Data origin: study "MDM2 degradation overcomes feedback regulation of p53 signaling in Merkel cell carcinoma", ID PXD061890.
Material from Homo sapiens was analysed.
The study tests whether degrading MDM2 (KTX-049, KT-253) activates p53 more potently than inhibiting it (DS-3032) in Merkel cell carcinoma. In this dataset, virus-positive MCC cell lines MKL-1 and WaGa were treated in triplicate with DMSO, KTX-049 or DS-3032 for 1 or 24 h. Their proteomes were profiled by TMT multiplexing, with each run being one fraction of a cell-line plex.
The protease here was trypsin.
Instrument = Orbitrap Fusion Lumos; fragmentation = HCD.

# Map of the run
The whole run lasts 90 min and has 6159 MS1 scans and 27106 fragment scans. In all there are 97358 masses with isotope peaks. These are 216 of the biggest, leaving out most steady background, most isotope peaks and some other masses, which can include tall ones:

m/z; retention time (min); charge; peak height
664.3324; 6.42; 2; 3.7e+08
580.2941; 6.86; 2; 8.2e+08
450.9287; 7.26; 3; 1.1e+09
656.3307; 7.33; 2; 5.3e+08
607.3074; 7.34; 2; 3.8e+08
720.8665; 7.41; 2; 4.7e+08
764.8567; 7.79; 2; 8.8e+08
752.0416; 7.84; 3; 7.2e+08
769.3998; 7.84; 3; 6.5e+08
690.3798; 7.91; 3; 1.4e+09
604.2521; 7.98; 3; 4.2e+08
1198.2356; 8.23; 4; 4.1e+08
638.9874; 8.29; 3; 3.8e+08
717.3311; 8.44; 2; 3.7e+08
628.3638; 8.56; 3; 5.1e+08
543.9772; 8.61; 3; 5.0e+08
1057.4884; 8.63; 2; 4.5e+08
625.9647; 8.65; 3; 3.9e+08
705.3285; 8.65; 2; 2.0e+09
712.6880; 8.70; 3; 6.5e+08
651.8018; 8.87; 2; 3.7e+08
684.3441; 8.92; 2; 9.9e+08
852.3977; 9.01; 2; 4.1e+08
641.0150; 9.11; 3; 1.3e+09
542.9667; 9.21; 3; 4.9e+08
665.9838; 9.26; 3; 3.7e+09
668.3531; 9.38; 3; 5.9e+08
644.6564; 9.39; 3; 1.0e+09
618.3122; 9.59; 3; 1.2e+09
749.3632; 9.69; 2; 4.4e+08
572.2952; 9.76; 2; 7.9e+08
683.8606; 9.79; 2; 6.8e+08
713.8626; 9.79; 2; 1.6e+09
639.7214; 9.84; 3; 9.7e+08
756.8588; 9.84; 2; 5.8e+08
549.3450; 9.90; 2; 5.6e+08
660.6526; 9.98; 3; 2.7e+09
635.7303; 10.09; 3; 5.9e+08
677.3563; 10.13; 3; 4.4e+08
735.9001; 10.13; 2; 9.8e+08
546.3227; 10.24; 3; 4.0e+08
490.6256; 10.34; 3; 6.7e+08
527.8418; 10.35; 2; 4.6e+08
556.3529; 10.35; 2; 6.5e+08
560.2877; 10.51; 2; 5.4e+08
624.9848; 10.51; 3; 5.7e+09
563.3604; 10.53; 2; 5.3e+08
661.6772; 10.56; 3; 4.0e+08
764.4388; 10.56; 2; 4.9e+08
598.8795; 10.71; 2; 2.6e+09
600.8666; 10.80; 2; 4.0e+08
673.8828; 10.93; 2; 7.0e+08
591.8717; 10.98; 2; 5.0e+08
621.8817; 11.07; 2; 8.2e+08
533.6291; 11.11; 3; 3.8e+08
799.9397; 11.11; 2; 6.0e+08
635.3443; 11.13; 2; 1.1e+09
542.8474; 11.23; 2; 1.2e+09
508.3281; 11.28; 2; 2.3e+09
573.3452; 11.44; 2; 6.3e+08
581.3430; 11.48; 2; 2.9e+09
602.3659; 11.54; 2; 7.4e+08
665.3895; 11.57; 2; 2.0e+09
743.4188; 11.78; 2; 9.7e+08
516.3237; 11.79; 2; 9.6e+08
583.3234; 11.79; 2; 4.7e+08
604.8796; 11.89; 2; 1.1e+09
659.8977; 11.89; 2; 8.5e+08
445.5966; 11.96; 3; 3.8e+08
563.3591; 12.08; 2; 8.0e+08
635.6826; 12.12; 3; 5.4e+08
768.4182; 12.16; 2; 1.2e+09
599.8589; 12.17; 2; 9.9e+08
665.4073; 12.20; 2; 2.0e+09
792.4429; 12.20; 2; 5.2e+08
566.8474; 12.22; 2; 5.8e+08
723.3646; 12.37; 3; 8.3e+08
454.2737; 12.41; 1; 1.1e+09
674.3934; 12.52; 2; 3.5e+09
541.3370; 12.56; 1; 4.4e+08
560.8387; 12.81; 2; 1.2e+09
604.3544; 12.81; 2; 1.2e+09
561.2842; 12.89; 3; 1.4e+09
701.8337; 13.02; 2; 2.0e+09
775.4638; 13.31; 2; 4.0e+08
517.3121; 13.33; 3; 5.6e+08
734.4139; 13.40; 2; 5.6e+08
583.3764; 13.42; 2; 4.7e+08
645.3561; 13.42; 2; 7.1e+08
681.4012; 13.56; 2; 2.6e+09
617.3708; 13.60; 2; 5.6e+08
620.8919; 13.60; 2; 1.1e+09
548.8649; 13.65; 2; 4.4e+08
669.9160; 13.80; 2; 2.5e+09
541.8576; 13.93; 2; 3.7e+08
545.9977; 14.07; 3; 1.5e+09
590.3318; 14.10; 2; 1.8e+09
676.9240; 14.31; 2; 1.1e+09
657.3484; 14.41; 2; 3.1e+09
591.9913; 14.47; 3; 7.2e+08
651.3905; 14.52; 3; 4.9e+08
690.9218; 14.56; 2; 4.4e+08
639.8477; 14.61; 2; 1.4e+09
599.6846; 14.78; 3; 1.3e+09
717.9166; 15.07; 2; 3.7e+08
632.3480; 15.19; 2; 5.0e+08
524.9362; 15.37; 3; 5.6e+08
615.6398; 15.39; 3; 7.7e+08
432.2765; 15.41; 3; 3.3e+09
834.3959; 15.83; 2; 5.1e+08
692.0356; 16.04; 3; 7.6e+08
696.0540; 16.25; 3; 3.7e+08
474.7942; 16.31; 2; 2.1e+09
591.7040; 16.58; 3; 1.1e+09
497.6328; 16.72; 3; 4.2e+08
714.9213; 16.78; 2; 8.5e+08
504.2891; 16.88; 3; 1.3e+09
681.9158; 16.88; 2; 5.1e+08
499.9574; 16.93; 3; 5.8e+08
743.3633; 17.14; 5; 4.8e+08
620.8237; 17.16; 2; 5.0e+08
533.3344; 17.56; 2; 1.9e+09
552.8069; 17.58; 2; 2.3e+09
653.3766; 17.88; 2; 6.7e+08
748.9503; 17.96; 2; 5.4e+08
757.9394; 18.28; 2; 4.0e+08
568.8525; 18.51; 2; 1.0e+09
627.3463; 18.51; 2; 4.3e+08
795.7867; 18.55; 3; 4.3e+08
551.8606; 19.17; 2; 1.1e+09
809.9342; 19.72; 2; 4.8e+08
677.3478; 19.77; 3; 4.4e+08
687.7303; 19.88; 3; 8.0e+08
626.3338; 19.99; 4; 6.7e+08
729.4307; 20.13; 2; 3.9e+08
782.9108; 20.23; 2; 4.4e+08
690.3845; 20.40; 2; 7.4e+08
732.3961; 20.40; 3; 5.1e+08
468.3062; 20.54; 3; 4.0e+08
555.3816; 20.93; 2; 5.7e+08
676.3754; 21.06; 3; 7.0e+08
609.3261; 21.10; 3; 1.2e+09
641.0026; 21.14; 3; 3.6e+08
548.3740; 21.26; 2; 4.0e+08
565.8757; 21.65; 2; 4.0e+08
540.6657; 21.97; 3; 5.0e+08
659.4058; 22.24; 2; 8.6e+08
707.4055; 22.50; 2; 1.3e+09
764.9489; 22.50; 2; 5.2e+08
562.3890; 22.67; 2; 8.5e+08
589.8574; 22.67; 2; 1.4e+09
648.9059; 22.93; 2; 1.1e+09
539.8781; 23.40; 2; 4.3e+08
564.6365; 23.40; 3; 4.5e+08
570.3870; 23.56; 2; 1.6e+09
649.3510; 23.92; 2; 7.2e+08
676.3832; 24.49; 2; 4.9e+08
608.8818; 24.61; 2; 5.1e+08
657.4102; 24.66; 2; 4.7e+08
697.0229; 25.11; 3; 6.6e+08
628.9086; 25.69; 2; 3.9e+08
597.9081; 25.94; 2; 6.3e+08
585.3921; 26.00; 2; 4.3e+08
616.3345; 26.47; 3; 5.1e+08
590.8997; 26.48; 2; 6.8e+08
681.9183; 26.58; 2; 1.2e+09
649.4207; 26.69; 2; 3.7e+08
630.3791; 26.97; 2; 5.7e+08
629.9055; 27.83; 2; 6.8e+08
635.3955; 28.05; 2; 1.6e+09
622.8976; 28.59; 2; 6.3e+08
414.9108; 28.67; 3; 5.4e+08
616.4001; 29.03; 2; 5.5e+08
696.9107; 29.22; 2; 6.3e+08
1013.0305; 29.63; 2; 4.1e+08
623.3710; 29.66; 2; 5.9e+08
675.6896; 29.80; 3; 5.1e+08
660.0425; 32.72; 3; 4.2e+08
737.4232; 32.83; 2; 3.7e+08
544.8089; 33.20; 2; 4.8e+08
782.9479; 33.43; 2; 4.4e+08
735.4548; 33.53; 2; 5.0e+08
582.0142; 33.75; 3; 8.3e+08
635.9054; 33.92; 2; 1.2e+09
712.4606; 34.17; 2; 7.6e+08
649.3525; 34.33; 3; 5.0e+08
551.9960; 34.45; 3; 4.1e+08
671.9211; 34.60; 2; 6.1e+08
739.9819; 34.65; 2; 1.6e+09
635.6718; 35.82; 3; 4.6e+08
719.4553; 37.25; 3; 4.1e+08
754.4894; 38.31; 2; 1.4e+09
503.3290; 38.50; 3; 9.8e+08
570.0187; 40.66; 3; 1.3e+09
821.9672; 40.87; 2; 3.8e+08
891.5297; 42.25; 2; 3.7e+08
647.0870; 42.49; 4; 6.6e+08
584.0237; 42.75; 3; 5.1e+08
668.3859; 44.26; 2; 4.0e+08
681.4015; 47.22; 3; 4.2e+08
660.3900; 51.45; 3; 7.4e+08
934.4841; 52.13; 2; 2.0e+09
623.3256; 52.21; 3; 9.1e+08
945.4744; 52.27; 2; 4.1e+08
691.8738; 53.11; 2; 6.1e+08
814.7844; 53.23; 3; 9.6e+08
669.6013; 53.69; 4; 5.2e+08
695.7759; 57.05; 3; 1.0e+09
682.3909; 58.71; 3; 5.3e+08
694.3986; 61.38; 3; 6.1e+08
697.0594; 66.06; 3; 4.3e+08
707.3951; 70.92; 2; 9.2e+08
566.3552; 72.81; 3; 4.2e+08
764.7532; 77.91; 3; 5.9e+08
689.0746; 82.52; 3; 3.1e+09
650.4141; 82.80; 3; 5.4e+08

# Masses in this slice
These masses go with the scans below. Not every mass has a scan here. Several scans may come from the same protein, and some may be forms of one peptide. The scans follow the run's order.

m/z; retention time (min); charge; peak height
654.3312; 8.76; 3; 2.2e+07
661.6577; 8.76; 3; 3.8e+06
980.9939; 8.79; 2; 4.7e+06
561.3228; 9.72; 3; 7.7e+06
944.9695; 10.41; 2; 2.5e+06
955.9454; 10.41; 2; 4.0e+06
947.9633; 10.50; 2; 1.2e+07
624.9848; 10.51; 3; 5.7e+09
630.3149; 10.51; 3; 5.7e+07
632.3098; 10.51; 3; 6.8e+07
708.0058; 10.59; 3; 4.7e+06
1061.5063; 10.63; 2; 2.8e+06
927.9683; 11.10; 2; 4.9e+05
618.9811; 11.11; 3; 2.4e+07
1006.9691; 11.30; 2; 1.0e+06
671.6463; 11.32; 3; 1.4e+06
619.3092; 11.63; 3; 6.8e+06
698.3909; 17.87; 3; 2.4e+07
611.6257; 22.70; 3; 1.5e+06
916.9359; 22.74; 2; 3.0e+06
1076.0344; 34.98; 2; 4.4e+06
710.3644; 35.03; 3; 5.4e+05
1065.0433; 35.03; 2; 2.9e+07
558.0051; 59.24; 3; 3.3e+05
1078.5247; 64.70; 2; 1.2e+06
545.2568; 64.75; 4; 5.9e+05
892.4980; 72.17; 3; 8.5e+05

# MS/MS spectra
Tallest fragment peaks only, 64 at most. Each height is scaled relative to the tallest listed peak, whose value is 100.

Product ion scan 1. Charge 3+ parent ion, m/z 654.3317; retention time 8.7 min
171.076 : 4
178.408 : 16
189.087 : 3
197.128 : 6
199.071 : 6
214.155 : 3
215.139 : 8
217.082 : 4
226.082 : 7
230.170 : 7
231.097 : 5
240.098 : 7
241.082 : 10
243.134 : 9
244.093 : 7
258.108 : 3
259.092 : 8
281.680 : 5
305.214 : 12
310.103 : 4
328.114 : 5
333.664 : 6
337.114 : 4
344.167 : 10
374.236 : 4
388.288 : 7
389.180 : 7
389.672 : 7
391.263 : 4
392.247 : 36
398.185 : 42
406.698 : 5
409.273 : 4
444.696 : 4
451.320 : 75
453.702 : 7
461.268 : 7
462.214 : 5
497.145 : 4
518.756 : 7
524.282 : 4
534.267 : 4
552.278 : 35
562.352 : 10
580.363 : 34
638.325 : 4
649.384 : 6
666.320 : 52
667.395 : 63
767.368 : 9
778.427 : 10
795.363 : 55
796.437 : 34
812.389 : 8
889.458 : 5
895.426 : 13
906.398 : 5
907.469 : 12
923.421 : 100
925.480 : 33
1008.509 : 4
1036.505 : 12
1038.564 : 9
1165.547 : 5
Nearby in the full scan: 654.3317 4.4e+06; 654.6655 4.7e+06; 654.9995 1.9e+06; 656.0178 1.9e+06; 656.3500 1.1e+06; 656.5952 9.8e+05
Peak annotations:
923.421,b(5)
451.320,y(1)
667.395,y(3)
795.363,b(4)
666.320,b(3)
392.247,b(1)
552.278,b(2)
580.363,y(2)
796.437,y(4)
925.480,y(5)
895.426,a(5)
907.469,y(5)-H2O
1036.505,b(6)
305.214,cleaved tag
241.082,internal EE-H2O
778.427,y(4)-H2O
562.352,y(2)-H2O
767.368,a(4)
243.134,internal IE
1038.564,y(6)
259.092,internal EE
215.139,internal IE-CO
226.082,internal NE-H2O
240.098,internal EQ-H2O
244.093,internal NE
199.071,internal ES-H2O
649.384,y(3)-H2O
906.398,b(5)-NH3
1165.547,b(7)
231.097,internal EE-CO
281.680,y(2)-H2O(2+)
534.267,b(2)-H2O
638.325,a(3)
524.282,a(2)
217.082,internal ES
1008.509,a(6)
189.087,internal ES-CO
258.108,internal EQ
Hits:
1. [TMTpro]-SC[Carbamidomethyl]NEQIEESEK[TMTpro]: very strong, 99%

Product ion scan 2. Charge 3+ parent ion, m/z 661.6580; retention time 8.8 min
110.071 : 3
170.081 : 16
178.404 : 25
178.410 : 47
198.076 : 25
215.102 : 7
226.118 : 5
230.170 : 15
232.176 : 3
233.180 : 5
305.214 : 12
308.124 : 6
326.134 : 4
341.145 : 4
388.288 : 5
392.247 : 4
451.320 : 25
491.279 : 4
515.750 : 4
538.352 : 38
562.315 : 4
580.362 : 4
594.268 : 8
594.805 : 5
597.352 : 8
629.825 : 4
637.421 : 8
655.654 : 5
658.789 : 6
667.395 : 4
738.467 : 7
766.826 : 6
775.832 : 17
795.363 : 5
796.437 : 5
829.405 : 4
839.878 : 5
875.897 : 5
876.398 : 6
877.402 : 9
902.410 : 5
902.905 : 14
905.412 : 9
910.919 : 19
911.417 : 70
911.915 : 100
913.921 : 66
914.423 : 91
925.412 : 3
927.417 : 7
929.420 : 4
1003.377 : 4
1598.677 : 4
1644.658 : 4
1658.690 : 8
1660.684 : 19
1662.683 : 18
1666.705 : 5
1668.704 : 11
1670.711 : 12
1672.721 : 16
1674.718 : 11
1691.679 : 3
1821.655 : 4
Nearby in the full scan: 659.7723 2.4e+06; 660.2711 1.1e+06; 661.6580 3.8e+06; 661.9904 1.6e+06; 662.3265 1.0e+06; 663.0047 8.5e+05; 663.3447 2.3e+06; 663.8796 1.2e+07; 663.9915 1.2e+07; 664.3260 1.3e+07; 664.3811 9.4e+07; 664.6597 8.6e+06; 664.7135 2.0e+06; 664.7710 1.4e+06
Peak annotations:
451.320,y(1)
305.214,cleaved tag
905.412,b(5)-H2O
655.654,precursor-H2O(3+)
795.363,b(4)
796.437,y(4)
594.805,y(7)(2+)
392.247,b(1)
580.362,y(2)
667.395,y(3)
Hits:
1. [TMTpro]-SC[Carbamidomethyl]NEQIEESEK[TMTpro] with a sodium ion in place of a proton (+21.982 Da); the site is not settled: weak, 40%

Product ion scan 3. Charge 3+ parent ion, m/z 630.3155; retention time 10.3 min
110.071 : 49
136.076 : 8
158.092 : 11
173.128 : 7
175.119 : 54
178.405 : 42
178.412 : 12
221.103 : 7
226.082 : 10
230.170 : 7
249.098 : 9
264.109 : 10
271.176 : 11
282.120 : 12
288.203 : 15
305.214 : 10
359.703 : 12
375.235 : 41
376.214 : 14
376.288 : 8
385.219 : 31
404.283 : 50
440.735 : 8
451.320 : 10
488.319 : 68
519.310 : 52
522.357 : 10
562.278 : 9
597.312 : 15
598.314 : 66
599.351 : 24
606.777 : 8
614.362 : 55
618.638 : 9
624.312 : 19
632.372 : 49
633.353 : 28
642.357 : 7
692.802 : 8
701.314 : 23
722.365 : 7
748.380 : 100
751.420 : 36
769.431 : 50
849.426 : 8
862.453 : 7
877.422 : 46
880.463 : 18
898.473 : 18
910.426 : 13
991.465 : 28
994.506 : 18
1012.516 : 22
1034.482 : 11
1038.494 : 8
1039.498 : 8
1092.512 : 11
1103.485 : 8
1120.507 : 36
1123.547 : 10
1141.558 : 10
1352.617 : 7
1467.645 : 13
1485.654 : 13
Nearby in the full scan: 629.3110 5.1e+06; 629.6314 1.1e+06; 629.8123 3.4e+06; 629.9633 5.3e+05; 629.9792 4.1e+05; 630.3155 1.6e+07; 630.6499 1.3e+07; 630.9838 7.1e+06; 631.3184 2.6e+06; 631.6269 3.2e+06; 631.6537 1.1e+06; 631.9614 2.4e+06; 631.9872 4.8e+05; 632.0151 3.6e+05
Peak annotations:
748.380,b(4)
488.319,y(4)
175.119,y(1)
519.310,b(2)
769.431,y(6)
404.283,b(1)
110.071,immonium H
877.422,b(5)
375.235,y(3)
751.420,y(6)-H2O
1120.507,b(7)
385.219,y(6)(2+)
633.353,b(3)
991.465,b(6)
599.351,y(5)-NH3
701.314,b(9)(2+)
1012.516,y(8)
624.312,precursor-H2O(3+)
898.473,y(7)
994.506,y(8)-H2O
880.463,y(7)-H2O
288.203,y(2)
376.214,y(6)-H2O(2+)
1467.645,y(12)-H2O
1485.654,y(12)
282.120,internal H[Oxidation]Q
1092.512,a(7)
158.092,y(1)-NH3
271.176,y(2)-NH3
1123.547,y(9)-H2O
305.214,cleaved tag
1141.558,y(9)
562.278,y(9)-H2O(2+)
692.802,b(9)-NH3(2+)
849.426,a(5)
376.288,a(1)
1103.485,b(7)-NH3
440.735,y(7)-H2O(2+)
1352.617,y(11)-H2O
Hits:
1. [TMTpro]-VDNDENEH[Oxidation]QLSLR: weak, 60%

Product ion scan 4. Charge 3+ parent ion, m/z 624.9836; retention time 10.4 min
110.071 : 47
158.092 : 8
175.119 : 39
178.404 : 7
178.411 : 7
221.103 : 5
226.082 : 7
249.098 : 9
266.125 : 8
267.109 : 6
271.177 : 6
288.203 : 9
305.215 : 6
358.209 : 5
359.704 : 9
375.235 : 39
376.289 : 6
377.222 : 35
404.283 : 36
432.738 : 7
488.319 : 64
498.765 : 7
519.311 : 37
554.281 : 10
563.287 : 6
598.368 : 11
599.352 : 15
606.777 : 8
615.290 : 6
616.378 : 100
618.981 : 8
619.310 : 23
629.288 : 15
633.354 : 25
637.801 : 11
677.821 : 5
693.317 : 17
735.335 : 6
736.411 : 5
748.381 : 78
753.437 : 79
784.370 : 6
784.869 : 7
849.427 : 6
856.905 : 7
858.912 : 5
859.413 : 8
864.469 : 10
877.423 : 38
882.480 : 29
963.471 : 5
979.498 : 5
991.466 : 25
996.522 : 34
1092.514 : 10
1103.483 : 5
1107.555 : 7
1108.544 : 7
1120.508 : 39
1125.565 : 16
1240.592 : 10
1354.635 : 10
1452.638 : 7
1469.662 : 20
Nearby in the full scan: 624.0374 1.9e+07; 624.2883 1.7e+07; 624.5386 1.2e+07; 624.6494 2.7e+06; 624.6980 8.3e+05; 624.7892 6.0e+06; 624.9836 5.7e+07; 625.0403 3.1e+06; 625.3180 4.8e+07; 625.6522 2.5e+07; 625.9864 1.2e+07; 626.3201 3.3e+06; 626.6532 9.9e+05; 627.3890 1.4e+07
Peak annotations:
616.378,y(5)
753.437,y(6)
748.381,b(4)
488.319,y(4)
110.071,immonium H
1120.508,b(7)
375.235,y(3)
175.119,y(1)
877.423,b(5)
519.311,b(2)
404.283,b(1)
377.222,y(6)(2+)
996.522,y(8)
882.480,y(7)
991.466,b(6)
633.354,b(3)
619.310,precursor-NH3(3+)
1469.662,y(12)
693.317,b(9)(2+)
1125.565,y(9)
629.288,b(8)(2+)
599.352,y(5)-NH3
598.368,y(5)-H2O
864.469,y(7)-H2O
1092.514,a(7)
554.281,y(9)-H2O(2+)
1354.635,y(11)
1240.592,y(10)
288.203,y(2)
249.098,internal EH-H2O
266.125,internal HQ
618.981,precursor-H2O(3+)
859.413,b(5)-H2O
158.092,y(1)-NH3
1452.638,y(12)-NH3
1108.544,y(9)-NH3
432.738,y(7)-H2O(2+)
1107.555,y(9)-H2O
784.869,b(11)-H2O(2+) 13C
498.765,y(8)(2+)
784.370,b(11)-H2O(2+)
563.287,y(9)(2+)
849.427,a(5)
267.109,internal EH
271.177,y(2)-NH3
305.215,cleaved tag
735.335,y(12)(2+)
376.289,a(1)
979.498,y(8)-NH3
736.411,y(6)-NH3
963.471,a(6)
358.209,y(3)-NH3
677.821,y(11)(2+)
1103.483,b(7)-NH3
Hits:
1. [TMTpro]-VDNDENEHQLSLR: very strong, 99%

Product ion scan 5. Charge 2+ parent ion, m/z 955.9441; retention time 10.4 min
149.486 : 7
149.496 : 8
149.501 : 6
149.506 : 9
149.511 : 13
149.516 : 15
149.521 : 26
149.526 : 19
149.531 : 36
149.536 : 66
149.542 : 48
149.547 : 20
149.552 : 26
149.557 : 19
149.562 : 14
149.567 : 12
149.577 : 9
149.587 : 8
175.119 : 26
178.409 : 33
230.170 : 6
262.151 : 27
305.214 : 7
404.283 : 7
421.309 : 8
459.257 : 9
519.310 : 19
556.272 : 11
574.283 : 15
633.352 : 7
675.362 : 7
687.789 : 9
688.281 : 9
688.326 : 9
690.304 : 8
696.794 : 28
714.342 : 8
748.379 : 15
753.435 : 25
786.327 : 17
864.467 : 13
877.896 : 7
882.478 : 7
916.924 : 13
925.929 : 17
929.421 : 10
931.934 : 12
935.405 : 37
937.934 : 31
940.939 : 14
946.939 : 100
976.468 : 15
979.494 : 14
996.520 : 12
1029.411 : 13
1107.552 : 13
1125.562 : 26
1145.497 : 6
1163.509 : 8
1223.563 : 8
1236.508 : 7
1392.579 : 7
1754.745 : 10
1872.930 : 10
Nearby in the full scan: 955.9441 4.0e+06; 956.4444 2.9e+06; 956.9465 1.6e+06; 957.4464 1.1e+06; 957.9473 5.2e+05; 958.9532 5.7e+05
Peak annotations: no ion series assigned
Hits: unidentified

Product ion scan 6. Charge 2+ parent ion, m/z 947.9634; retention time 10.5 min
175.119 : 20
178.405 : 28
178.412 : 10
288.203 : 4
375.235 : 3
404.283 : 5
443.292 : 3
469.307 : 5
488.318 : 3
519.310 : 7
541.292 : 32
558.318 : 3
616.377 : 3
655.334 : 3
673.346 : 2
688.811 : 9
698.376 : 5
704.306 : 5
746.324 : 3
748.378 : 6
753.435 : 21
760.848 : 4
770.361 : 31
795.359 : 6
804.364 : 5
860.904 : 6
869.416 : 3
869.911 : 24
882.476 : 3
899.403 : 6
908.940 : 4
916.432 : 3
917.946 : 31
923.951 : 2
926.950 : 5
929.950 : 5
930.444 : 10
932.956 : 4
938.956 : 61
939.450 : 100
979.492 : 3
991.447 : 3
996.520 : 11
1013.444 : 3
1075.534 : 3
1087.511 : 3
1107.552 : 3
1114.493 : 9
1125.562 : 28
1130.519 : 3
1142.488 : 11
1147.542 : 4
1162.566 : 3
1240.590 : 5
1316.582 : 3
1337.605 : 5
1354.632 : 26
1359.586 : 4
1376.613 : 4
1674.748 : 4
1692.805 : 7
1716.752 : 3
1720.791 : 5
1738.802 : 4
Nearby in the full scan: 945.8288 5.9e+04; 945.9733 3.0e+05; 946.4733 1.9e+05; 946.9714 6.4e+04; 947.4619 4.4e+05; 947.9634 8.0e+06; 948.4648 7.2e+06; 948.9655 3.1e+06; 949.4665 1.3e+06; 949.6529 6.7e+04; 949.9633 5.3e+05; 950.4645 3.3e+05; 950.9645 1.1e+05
Against scan 4, the neutral mass is about 21.98 Da heavier. The peaks in common include that scan's y(4), y(5), y(6), y(7), y(8), y(9), y(10) and y(11). Moved by the same mass: scan 4's b(2) to 541.292, b(3) to 655.334, b(4) to 770.361, b(5) to 899.403, b(6) to 1013.444.
Peak annotations:
939.450,precursor-NH3(2+)
938.956,precursor-H2O(2+)
541.292,b(2)
770.361,b(4)
1125.562,y(9)
1354.632,y(11)
753.435,y(6)
175.119,y(1)
1142.488,b(7)
996.520,y(8)
1114.493,a(7)
1692.805,a(12)
860.904,b(12)(2+)
795.359,b(11)-H2O(2+)
899.403,b(5)
1720.791,b(12)
704.306,b(9)(2+)
1240.590,y(10)
1337.605,y(11)-NH3
404.283,b(1)
804.364,b(11)(2+)
760.848,b(10)(2+)
288.203,y(2)
375.235,y(3)
488.318,y(4)
882.476,y(7)
746.324,y(12)(2+)
979.492,y(8)-NH3
655.334,b(3)
1013.444,b(6)
1107.552,y(9)-H2O
616.377,y(5)
Hits:
1. [TMTpro]-VDNDENEHQLSLR, carrying a sodium ion in place of a proton (+21.982 Da) at an undetermined site: strong, 90%

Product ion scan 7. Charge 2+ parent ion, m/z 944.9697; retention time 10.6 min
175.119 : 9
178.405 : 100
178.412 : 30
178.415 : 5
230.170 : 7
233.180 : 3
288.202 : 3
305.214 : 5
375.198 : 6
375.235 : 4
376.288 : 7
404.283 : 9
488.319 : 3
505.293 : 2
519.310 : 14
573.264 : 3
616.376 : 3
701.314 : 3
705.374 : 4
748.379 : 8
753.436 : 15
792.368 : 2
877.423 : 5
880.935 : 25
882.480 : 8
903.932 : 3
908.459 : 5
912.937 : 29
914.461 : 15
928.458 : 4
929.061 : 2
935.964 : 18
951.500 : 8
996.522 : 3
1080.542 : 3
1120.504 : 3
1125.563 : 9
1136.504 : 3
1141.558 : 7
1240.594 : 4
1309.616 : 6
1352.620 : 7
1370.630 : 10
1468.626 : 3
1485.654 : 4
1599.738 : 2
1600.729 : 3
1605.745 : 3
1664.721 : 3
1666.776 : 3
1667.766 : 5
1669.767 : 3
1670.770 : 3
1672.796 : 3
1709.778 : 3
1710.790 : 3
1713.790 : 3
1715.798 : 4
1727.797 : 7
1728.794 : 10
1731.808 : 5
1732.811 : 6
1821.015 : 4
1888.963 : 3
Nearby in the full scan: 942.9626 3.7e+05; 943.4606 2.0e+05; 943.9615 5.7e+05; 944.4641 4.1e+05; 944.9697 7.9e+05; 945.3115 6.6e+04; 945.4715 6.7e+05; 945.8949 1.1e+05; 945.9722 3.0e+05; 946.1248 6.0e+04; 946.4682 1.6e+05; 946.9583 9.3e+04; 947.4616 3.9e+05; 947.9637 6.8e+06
Peak annotations: no ion series assigned
Hits: unidentified

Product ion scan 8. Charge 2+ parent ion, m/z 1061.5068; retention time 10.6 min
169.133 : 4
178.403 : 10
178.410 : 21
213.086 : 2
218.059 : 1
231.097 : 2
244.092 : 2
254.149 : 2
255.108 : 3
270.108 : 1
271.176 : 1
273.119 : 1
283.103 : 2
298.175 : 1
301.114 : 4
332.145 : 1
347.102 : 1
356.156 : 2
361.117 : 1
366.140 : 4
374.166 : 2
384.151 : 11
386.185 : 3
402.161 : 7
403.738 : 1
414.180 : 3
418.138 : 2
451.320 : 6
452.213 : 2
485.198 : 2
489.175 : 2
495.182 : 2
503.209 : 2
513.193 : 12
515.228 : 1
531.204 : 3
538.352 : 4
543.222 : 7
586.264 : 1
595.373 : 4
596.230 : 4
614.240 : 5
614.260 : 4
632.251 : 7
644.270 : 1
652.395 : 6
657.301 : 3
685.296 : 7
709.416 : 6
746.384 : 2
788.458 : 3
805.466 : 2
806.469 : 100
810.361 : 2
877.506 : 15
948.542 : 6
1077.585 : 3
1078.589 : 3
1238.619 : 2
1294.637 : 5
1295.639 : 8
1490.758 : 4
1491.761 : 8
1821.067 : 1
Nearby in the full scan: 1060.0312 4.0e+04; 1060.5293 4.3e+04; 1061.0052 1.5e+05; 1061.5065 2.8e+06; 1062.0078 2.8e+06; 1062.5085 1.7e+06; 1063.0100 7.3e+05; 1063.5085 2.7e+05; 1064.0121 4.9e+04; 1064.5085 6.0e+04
Peak annotations:
806.469,y(6)
877.506,y(7)
513.193,b(6)-H2O
384.151,b(5)-H2O
402.161,b(5)
632.251,b(7)
543.222,internal PVGC[Carbamidomethyl]E
948.542,y(8)
652.395,y(4)
709.416,y(5)
451.320,y(1)
614.240,b(7)-H2O
1294.637,y(11)
614.260,internal PVGC[Carbamidomethyl]EA
301.114,b(4)
538.352,y(2)
595.373,y(3)
1490.758,y(13)
788.458,y(6)-H2O
414.180,internal PVGC[Carbamidomethyl]
531.204,b(6)
1078.589,y(9) 13C
1077.585,y(9)
244.092,b(3)
213.086,internal TE-H2O
503.209,a(6)
374.166,a(5)
283.103,b(4)-H2O
356.156,internal PGGGS
418.138,internal GC[Carbamidomethyl]EA
810.361,b(9)-H2O
254.149,internal PVG
231.097,internal TE
332.145,internal TET
218.059,internal GC[Carbamidomethyl]
361.117,internal C[Carbamidomethyl]EA
298.175,internal TPV
273.119,a(4)
347.102,internal GC[Carbamidomethyl]E
Hits:
1. [Acetyl]-SGGGTETPVGC[Carbamidomethyl]EAAPGGGSK[TMTpro]: very strong, 99%

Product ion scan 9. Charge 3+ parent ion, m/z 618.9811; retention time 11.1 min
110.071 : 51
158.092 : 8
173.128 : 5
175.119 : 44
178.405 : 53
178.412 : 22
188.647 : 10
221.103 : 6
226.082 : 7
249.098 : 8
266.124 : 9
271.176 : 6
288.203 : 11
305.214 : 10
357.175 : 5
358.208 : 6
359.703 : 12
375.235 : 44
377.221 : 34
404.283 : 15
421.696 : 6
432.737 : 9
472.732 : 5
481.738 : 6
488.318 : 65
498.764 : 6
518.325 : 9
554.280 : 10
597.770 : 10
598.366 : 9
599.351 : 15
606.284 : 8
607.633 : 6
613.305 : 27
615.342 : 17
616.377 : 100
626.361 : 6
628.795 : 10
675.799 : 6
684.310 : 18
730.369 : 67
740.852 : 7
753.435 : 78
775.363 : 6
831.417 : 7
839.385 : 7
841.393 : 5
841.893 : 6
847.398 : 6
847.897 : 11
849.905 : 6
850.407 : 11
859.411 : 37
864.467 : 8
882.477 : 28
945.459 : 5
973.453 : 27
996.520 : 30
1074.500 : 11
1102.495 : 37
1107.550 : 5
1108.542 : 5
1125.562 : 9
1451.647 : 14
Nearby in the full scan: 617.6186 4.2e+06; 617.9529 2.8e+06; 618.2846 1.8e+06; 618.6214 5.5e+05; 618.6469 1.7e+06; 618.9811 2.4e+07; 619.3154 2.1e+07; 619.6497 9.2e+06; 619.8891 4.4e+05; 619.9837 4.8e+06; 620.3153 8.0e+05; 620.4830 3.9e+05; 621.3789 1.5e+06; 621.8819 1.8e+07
Against scan 4, this peptide measures about 18.01 Da lighter. Recurring here: scan 4's y(4), y(5), y(6), y(6)(2+), y(7), y(8), y(8)(2+) and y(9). Moved by the same mass: that scan's b(3) to 615.342, b(4) to 730.369, b(5) to 859.411, b(6) to 973.453, b(7) to 1102.495.
Peak annotations:
616.377,y(5)
753.435,y(6)
730.369,b(4)
488.318,y(4)
110.071,immonium H
175.119,y(1)
375.235,y(3)
1102.495,b(7)
859.411,b(5)
377.221,y(6)(2+)
996.520,y(8)
882.477,y(7)
973.453,b(6)
613.305,precursor-NH3(3+)
684.310,b(9)(2+)
615.342,b(3)
404.283,b(1)
599.351,y(5)-NH3
1451.647,y(12)
1074.500,a(7)
288.203,y(2)
554.280,y(9)-H2O(2+)
305.214,cleaved tag
1125.562,y(9)
598.366,y(5)-H2O
266.124,internal HQ
432.737,y(7)-H2O(2+)
158.092,y(1)-NH3
864.467,y(7)-H2O
831.417,a(5)
740.852,b(10)(2+)
775.363,b(11)-H2O(2+)
498.764,y(8)(2+)
271.176,y(2)-NH3
675.799,b(9)-NH3(2+)
358.208,y(3)-NH3
945.459,a(6)
1108.542,y(9)-NH3
1107.550,y(9)-H2O
841.393,b(5)-H2O
Hits:
1. [TMTpro]-VD[Dehydrated]NDENEHQLSLR: strong, 85%

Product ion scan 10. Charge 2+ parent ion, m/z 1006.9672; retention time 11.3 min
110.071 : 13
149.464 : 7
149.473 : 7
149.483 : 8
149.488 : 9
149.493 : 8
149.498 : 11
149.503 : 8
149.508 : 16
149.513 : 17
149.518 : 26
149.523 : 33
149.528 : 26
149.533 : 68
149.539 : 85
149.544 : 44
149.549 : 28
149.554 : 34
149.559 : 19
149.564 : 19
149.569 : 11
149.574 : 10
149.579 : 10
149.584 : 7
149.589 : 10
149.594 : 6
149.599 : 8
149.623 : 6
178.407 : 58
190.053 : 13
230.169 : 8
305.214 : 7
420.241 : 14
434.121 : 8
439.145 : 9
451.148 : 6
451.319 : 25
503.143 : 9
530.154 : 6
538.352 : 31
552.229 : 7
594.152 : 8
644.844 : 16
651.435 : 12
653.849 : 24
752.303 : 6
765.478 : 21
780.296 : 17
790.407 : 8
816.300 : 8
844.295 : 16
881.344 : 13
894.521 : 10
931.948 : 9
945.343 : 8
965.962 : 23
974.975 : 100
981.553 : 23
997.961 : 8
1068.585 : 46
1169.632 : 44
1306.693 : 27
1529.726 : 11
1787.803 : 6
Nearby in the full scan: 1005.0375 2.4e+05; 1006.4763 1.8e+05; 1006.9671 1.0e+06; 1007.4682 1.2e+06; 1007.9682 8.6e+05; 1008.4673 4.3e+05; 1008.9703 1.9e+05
Peak annotations:
1068.585,y(7)
1169.632,y(8)
538.352,y(2)
1306.693,y(9)
451.319,y(1)
653.849,y(9)(2+)
981.553,y(6)
765.478,y(4)
780.296,b(6)-CH4SO
644.844,y(9)-H2O(2+)
844.295,b(6)
190.053,b(1)
881.344,b(7)-CH4SO
110.071,immonium H
651.435,y(3)
894.521,y(5)
945.343,b(7)
816.300,a(6)
594.152,b(4)
790.407,y(11)(2+)
997.961,precursor-H2O(2+)
434.121,b(3)
305.214,cleaved tag
530.154,b(4)-CH4SO
Hits:
1. [Acetyl]-M[Oxidation]EDC[Carbamidomethyl]LHTSSENLSK[TMTpro]: very strong, 99%

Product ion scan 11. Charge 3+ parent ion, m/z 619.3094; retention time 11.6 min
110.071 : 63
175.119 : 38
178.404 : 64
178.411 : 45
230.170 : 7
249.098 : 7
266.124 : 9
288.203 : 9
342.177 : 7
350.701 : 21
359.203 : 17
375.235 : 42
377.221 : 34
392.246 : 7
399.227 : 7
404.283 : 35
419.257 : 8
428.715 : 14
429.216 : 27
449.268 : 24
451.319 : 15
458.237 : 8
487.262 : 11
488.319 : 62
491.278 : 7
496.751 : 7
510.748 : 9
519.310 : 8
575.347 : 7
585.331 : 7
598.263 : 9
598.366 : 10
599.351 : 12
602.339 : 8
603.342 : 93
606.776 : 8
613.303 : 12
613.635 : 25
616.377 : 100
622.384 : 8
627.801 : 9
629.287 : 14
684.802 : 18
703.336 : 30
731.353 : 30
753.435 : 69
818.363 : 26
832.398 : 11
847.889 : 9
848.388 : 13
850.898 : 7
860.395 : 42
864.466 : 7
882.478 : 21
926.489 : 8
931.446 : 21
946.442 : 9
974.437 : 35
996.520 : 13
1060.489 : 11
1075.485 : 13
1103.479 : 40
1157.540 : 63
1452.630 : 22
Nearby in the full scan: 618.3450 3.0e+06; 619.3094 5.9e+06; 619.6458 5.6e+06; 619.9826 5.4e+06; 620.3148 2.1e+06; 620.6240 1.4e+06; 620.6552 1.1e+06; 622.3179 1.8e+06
Relative to scan 4, this peptide measures about 17.02 Da lighter. Shared peaks include that scan's y(2), y(3), y(4), y(5), y(6), y(6)(2+), y(7) and y(8). Shifted by that mass, divided by the ion's charge: scan 4's b(4) to 731.353, b(5) to 860.395, b(6) to 974.437, b(7) to 1103.479, b(9)(2+) to 684.802.
Peak annotations:
616.377,y(5)
753.435,y(6)
110.071,immonium H
488.319,y(4)
860.395,b(5)
375.235,y(3)
1103.479,b(7)
175.119,y(1)
974.437,b(6)
404.283,b(1)
377.221,y(6)(2+)
731.353,b(4)
613.635,precursor-NH3(3+)
1452.630,y(12)
882.478,y(7)
684.802,b(9)(2+)
996.520,y(8)
1075.485,a(7)
599.351,y(5)-NH3
613.303,precursor-H2O(3+)
832.398,b(12)-H2O(2+)
598.366,y(5)-H2O
266.124,internal HQ
288.203,y(2)
946.442,a(6)
519.310,b(2)
864.466,y(7)-H2O
Hits:
1. [TMTpro]-VDN[Ammonia-loss]DENEHQLSLR: moderate, 75%

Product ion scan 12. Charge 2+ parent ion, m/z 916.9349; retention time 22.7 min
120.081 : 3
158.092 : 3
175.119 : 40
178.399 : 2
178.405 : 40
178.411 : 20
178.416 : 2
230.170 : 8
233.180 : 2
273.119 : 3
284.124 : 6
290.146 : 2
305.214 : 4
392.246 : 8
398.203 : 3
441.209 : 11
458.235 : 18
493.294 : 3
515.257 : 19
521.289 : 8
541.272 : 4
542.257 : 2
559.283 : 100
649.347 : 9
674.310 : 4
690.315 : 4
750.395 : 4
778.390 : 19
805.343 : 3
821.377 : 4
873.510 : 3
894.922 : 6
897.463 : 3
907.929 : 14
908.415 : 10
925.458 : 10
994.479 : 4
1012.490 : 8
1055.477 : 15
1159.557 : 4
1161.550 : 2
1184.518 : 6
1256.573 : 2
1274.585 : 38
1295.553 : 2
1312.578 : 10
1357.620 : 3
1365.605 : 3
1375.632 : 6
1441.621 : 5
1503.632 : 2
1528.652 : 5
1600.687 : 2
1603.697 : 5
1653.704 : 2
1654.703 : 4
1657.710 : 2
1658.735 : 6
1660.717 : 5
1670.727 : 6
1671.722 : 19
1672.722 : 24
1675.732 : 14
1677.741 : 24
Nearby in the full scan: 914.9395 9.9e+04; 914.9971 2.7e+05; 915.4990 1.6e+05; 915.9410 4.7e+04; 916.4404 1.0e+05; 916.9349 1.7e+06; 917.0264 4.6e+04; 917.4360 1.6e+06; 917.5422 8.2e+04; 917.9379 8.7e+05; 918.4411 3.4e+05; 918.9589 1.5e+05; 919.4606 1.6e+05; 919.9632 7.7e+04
Peak annotations:
559.283,y(5)
175.119,y(1)
1274.585,b(8)
778.390,b(4)
458.235,y(4)
1055.477,y(9)
907.929,precursor-H2O(2+)
441.209,y(4)-NH3
908.415,y(8)
1312.578,y(11)
925.458,b(5)
649.347,b(3)
521.289,b(2)
1012.490,b(6)
392.246,b(1)
1375.632,b(9)
284.124,internal PAD
1658.735,b(12)
1184.518,y(10)
1441.621,y(12)
305.214,cleaved tag
541.272,y(5)-H2O
821.377,y(7)
750.395,a(4)
1159.557,b(7)
674.310,y(6)
994.479,b(6)-H2O
897.463,a(5)
273.119,y(2)-NH3
120.081,immonium F
493.294,a(2)
158.092,y(1)-NH3
1357.620,b(9)-H2O
1256.573,b(8)-H2O
290.146,y(2)
1295.553,y(11)-NH3
542.257,y(5)-NH3
Hits:
1. [TMTpro]-SEQEFSFDTPADR: very strong, 99%

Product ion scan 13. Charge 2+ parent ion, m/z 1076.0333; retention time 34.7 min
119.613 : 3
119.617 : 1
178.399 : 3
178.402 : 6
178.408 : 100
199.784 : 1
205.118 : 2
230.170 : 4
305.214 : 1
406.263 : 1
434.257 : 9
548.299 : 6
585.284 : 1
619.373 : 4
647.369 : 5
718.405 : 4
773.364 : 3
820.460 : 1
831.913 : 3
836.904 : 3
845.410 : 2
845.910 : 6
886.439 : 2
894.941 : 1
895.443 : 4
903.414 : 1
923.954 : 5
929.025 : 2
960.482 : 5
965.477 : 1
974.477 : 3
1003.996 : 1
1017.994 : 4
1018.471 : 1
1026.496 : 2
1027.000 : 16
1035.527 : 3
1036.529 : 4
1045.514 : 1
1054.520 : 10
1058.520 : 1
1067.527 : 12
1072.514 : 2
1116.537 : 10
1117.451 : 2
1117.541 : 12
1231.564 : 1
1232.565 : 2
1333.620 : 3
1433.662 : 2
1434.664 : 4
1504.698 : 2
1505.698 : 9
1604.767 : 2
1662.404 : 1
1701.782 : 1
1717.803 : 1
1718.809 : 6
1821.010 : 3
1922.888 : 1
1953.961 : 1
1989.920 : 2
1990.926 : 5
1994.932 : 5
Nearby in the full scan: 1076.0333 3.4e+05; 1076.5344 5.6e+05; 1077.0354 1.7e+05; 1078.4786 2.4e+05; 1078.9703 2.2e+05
Peak annotations: no ion series assigned
Hits: not identified

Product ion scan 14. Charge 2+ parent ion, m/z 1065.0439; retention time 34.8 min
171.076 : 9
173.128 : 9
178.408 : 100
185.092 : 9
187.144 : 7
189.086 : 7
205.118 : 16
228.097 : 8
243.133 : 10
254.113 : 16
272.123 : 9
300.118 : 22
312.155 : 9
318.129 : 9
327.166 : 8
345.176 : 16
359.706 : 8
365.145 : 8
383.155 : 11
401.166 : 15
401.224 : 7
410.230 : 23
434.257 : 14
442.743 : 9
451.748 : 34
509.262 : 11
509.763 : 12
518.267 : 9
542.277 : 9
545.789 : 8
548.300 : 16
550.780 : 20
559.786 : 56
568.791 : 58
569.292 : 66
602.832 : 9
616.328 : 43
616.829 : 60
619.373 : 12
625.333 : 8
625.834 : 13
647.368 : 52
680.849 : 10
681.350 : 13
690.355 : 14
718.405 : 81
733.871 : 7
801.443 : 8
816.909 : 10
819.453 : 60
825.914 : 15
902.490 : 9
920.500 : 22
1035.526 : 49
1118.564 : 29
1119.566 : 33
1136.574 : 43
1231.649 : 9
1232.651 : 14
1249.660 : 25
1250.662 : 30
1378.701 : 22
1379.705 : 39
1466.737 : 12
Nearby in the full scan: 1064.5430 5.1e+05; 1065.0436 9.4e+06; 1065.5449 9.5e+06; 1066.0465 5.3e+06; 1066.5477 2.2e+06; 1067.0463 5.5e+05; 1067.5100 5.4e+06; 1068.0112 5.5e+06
Peak annotations:
718.405,b(4)
819.453,b(5)
647.368,b(3)
1035.526,b(7)
1136.574,b(8)
1119.566,b(8)-H2O 13C
1250.662,b(9) 13C
1118.564,b(8)-H2O
1249.660,b(9)
1378.701,b(10)
920.500,b(6)
300.118,internal TTD-H2O
548.300,b(2)
205.118,y(2)
345.176,y(4)-H2O
434.257,b(1)
619.373,a(3)
902.490,b(6)-H2O
1231.649,b(9)-H2O
318.129,internal TTD
801.443,b(5)-H2O
Hits:
1. [TMTpro]-ENVATTDTLESTTVGTSV: very strong, 99%

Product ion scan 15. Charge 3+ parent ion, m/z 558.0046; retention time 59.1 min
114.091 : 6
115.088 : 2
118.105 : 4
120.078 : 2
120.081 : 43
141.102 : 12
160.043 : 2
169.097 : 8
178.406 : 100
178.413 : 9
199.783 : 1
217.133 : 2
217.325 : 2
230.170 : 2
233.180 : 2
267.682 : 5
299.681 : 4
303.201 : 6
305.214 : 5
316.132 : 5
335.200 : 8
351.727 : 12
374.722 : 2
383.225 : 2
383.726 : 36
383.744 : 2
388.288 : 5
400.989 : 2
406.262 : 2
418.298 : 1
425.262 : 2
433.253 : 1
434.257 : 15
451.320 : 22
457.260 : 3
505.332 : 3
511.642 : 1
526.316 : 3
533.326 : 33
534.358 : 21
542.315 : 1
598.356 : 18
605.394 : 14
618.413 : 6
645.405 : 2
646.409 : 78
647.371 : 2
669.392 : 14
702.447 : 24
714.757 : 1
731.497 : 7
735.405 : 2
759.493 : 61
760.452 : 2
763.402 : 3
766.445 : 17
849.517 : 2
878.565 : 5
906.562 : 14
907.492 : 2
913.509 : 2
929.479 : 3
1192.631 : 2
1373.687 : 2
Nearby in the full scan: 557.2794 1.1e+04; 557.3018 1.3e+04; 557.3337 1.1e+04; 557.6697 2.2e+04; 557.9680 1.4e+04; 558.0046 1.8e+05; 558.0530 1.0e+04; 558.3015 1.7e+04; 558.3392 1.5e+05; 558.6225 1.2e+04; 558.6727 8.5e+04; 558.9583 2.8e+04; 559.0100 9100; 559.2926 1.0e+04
Peak annotations:
646.409,b(3)
759.493,b(4)
120.081,immonium F
383.726,y(4)(2+)
533.326,b(2)
702.447,y(4)-CH4SO
451.320,y(1)
534.358,y(2)-CH4SO
598.356,y(2)
766.445,y(4)
434.257,b(1)
605.394,y(3)-CH4SO
906.562,b(5)
669.392,y(3)
141.102,internal PA-CO
351.727,y(4)-CH4SO(2+)
169.097,internal PA
335.200,y(3)(2+)
731.497,a(4)
618.413,a(3)
303.201,y(3)-CH4SO(2+)
305.214,cleaved tag
878.565,a(5)
267.682,y(2)-CH4SO(2+)
316.132,internal PAM[Oxidation]
299.681,y(2)(2+)
457.260,y(5)(2+)
505.332,a(2)
406.262,a(1)
425.262,y(5)-CH4SO(2+)
849.517,y(5)-CH4SO
913.509,y(5)
Hits:
1. [TMTpro]-EVLLFPAM[Oxidation]K[TMTpro]: very strong, 99%

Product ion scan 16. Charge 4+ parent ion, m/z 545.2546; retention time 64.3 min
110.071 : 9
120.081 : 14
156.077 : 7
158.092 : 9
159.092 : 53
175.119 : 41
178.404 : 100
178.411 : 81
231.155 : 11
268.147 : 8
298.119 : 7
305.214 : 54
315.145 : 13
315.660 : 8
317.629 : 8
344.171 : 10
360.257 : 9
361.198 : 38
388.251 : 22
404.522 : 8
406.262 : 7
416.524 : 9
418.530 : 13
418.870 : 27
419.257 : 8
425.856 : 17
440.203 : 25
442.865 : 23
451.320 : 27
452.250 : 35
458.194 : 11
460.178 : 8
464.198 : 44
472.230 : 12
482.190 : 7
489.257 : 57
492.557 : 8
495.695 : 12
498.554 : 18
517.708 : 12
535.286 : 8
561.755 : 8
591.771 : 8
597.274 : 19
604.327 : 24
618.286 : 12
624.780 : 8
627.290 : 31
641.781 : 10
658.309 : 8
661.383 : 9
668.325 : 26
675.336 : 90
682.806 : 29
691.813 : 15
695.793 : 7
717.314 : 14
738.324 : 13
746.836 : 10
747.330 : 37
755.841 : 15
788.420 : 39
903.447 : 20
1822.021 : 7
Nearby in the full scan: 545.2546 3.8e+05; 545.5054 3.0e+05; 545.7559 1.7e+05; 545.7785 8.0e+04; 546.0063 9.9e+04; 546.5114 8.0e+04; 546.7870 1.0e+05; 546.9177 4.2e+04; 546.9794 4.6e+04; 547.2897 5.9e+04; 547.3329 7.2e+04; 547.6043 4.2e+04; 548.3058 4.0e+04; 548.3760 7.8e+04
Peak annotations:
675.336,y(4)
489.257,y(3)
305.214,cleaved tag
159.092,immonium W
175.119,y(1)
788.420,y(5)
361.198,y(2)
747.330,y(11)-NH3(2+)
452.250,b(1)
627.290,y(9)(2+)
682.806,y(10)-H2O(2+)
668.325,b(3)
604.327,b(3)-CH4SO
755.841,y(11)(2+)
691.813,y(10)(2+)
315.145,internal WQ
618.286,y(9)-H2O(2+)
472.230,y(3)-NH3
746.836,y(11)-H2O(2+)
344.171,y(2)-NH3
158.092,y(1)-NH3
658.309,y(4)-NH3
535.286,b(2)-H2O
591.771,y(8)(2+)
Hits:
1. [TMTpro]-M[Oxidation]TDQEAIQDLWQWR with a calcium ion in place of two protons (+37.947 Da); the site is not settled: strong, 90%

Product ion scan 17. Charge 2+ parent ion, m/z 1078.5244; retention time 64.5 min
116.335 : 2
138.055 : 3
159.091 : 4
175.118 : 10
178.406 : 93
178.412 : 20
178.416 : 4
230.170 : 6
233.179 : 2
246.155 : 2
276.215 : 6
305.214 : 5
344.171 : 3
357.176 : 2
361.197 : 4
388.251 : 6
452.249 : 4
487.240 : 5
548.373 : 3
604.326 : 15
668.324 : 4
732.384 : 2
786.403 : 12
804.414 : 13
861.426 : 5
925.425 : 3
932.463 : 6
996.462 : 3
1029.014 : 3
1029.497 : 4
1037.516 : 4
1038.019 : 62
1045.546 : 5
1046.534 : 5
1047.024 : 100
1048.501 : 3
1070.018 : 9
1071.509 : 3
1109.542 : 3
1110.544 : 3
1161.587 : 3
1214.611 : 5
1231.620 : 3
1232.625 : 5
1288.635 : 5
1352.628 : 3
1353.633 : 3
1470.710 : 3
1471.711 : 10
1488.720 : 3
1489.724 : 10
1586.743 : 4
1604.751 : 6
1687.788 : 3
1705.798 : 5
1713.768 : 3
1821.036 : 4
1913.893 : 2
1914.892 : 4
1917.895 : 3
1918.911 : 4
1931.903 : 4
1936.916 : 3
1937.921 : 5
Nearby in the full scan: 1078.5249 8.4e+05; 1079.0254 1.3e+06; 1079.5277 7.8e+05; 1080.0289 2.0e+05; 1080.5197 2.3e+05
Against scan 16, the neutral mass is about 21.96 Da lighter. Recurring here: scan 16's b(1), b(3), y(1) and y(2).
Peak annotations:
604.326,b(3)-CH4SO
804.414,y(5)
175.118,y(1)
1070.018,precursor-NH3(2+)
932.463,b(6)-CH4SO
1288.635,b(9)-CH4SO
1045.546,b(7)-CH4SO
861.426,b(5)-CH4SO
305.214,cleaved tag
361.197,y(2)
668.324,b(3)
1029.497,y(7)-H2O
452.249,b(1)
159.091,immonium W
1353.633,b(9) 13C
1470.710,y(11)-H2O
925.425,b(5)
344.171,y(2)-NH3
996.462,b(6)
1488.720,y(11)
1110.544,b(7) 13C
1352.628,b(9)
1109.542,b(7)
1231.620,y(9)
732.384,b(4)-CH4SO
Hits:
1. [TMTpro]-M[Oxidation]TDQEAIQDLW[Oxidation]QWR: moderate, 65%

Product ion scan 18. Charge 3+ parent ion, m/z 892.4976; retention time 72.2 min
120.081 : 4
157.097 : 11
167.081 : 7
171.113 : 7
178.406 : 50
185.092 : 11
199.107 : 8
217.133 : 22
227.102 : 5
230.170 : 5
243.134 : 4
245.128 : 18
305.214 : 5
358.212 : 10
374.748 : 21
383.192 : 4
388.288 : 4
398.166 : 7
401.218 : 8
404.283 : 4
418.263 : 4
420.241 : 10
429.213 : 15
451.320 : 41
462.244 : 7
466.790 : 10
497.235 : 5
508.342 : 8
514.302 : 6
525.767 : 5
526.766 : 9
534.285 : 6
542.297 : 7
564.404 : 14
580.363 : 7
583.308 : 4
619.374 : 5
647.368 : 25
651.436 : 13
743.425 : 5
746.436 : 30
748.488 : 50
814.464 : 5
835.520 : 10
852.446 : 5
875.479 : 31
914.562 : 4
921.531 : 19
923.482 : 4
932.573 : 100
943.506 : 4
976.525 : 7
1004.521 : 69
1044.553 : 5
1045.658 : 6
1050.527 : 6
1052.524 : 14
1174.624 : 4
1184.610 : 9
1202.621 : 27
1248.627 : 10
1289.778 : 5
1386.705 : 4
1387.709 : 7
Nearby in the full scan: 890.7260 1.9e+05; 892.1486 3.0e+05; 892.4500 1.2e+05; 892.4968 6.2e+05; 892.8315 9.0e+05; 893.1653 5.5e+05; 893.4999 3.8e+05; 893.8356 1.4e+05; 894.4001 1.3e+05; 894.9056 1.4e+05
Peak annotations:
932.573,y(6)
1004.521,b(7)
748.488,y(4)
451.320,y(1)
875.479,b(6)
746.436,b(5)
1202.621,b(9)
647.368,b(4)
217.133,internal PF-CO
374.748,y(4)(2+)
245.128,internal PF
429.213,internal PSPF
564.404,y(2)
651.436,y(3)
185.092,internal PS
157.097,internal PS-CO
835.520,y(5)
358.212,internal PFL
420.241,b(1)
466.790,y(6)(2+)
1184.610,b(9)-H2O
199.107,internal PT
167.081,internal PS-H2O
976.525,a(7)
171.113,internal GL
1387.709,b(11) 13C
542.297,internal PSPFL
1045.658,y(7)
534.285,b(3)
305.214,cleaved tag
619.374,a(4)
227.102,internal EP
1289.778,y(9)
1174.624,a(9)
418.263,y(5)(2+)
914.562,y(6)-H2O
120.081,immonium F
1386.705,b(11)
383.192,internal PTPS
Hits:
1. [TMTpro]-DGGLVEEPTPSPFLPSPSLK[TMTpro]: very strong, 99%
Probable co-eluting peptide: [TMTpro]-VTTMDAELEFAIQPNTTGK[TMTpro] (3+), giving y(2) 508.342, b(5) 852.446, y(6) 921.531, b(6) 923.482, b(7) 1052.524

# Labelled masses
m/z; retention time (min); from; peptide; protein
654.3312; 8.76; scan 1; [TMTpro]-SC[Carbamidomethyl]NEQIEESEK[TMTpro]; SCAF11
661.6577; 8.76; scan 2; [TMTpro]-SC[Carbamidomethyl]NEQIEESEK[TMTpro] and a sodium ion in place of a proton (+21.982 Da), position not fixed by the fragments (only a guess); SCAF11, if the peptide is right
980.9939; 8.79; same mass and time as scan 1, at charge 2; [TMTpro]-SC[Carbamidomethyl]NEQIEESEK[TMTpro]; SCAF11
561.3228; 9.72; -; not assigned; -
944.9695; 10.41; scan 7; not assigned; -
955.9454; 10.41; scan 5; not assigned; -
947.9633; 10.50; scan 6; [TMTpro]-VDNDENEHQLSLR and a sodium ion in place of a proton (+21.982 Da), position not fixed by the fragments; NPM1
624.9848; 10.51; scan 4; [TMTpro]-VDNDENEHQLSLR; NPM1
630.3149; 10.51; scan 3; [TMTpro]-VDNDENEH[Oxidation]QLSLR (uncertain); NPM1, if the peptide is right
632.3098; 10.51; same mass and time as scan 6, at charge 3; [TMTpro]-VDNDENEHQLSLR and a sodium ion in place of a proton (+21.982 Da), position not fixed by the fragments; NPM1
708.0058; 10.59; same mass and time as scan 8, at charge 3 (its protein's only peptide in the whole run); [Acetyl]-SGGGTETPVGC[Carbamidomethyl]EAAPGGGSK[TMTpro]; BLOC1S5 (rests on one peptide)
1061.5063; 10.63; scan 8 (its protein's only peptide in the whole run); [Acetyl]-SGGGTETPVGC[Carbamidomethyl]EAAPGGGSK[TMTpro]; BLOC1S5 (rests on one peptide)
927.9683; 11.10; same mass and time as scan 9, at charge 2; [TMTpro]-VD[Dehydrated]NDENEHQLSLR; NPM1
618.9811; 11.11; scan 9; [TMTpro]-VD[Dehydrated]NDENEHQLSLR; NPM1
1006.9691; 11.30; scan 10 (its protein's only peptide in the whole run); [Acetyl]-M[Oxidation]EDC[Carbamidomethyl]LHTSSENLSK[TMTpro]; KIAA1958 (rests on one peptide)
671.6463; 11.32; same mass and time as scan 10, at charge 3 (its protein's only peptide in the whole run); [Acetyl]-M[Oxidation]EDC[Carbamidomethyl]LHTSSENLSK[TMTpro]; KIAA1958 (rests on one peptide)
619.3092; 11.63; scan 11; [TMTpro]-VDN[Ammonia-loss]DENEHQLSLR (uncertain); NPM1, if the peptide is right
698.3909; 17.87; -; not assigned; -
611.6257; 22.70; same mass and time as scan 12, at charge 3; [TMTpro]-SEQEFSFDTPADR; SCAF11
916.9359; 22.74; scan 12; [TMTpro]-SEQEFSFDTPADR; SCAF11
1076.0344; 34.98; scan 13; not assigned; -
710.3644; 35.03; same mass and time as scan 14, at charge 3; [TMTpro]-ENVATTDTLESTTVGTSV; KARS1
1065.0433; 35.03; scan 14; [TMTpro]-ENVATTDTLESTTVGTSV; KARS1
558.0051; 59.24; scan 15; [TMTpro]-EVLLFPAM[Oxidation]K[TMTpro]; KARS1
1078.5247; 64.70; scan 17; [TMTpro]-M[Oxidation]TDQEAIQDLW[Oxidation]QWR (uncertain); NPM1, if the peptide is right
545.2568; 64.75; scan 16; [TMTpro]-M[Oxidation]TDQEAIQDLWQWR with a calcium ion in place of two protons (+37.947 Da); the site is not settled; NPM1
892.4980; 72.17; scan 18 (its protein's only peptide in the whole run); [TMTpro]-DGGLVEEPTPSPFLPSPSLK[TMTpro]; TNRC6C (rests on one peptide)

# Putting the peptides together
- Scans 1 and 12: 2 peptides of Protein SCAF11 (SCAF11, Q99590). These scans cover residues 449-459 and 1127-1139 of its 1463 residues. Scan 2 may belong here too.
- Scans 4, 6, 9 and 16: 2 peptides of Nucleophosmin (NPM1, P06748). These scans cover residues 33-45 and 278-291 of its 294 residues. Scans 3, 11 and 17 may belong here too.
- Scans 14 and 15: 2 peptides of Lysine--tRNA ligase (KARS1, Q15046). These scans cover residues 566-574 and 580-597 of its 597 residues.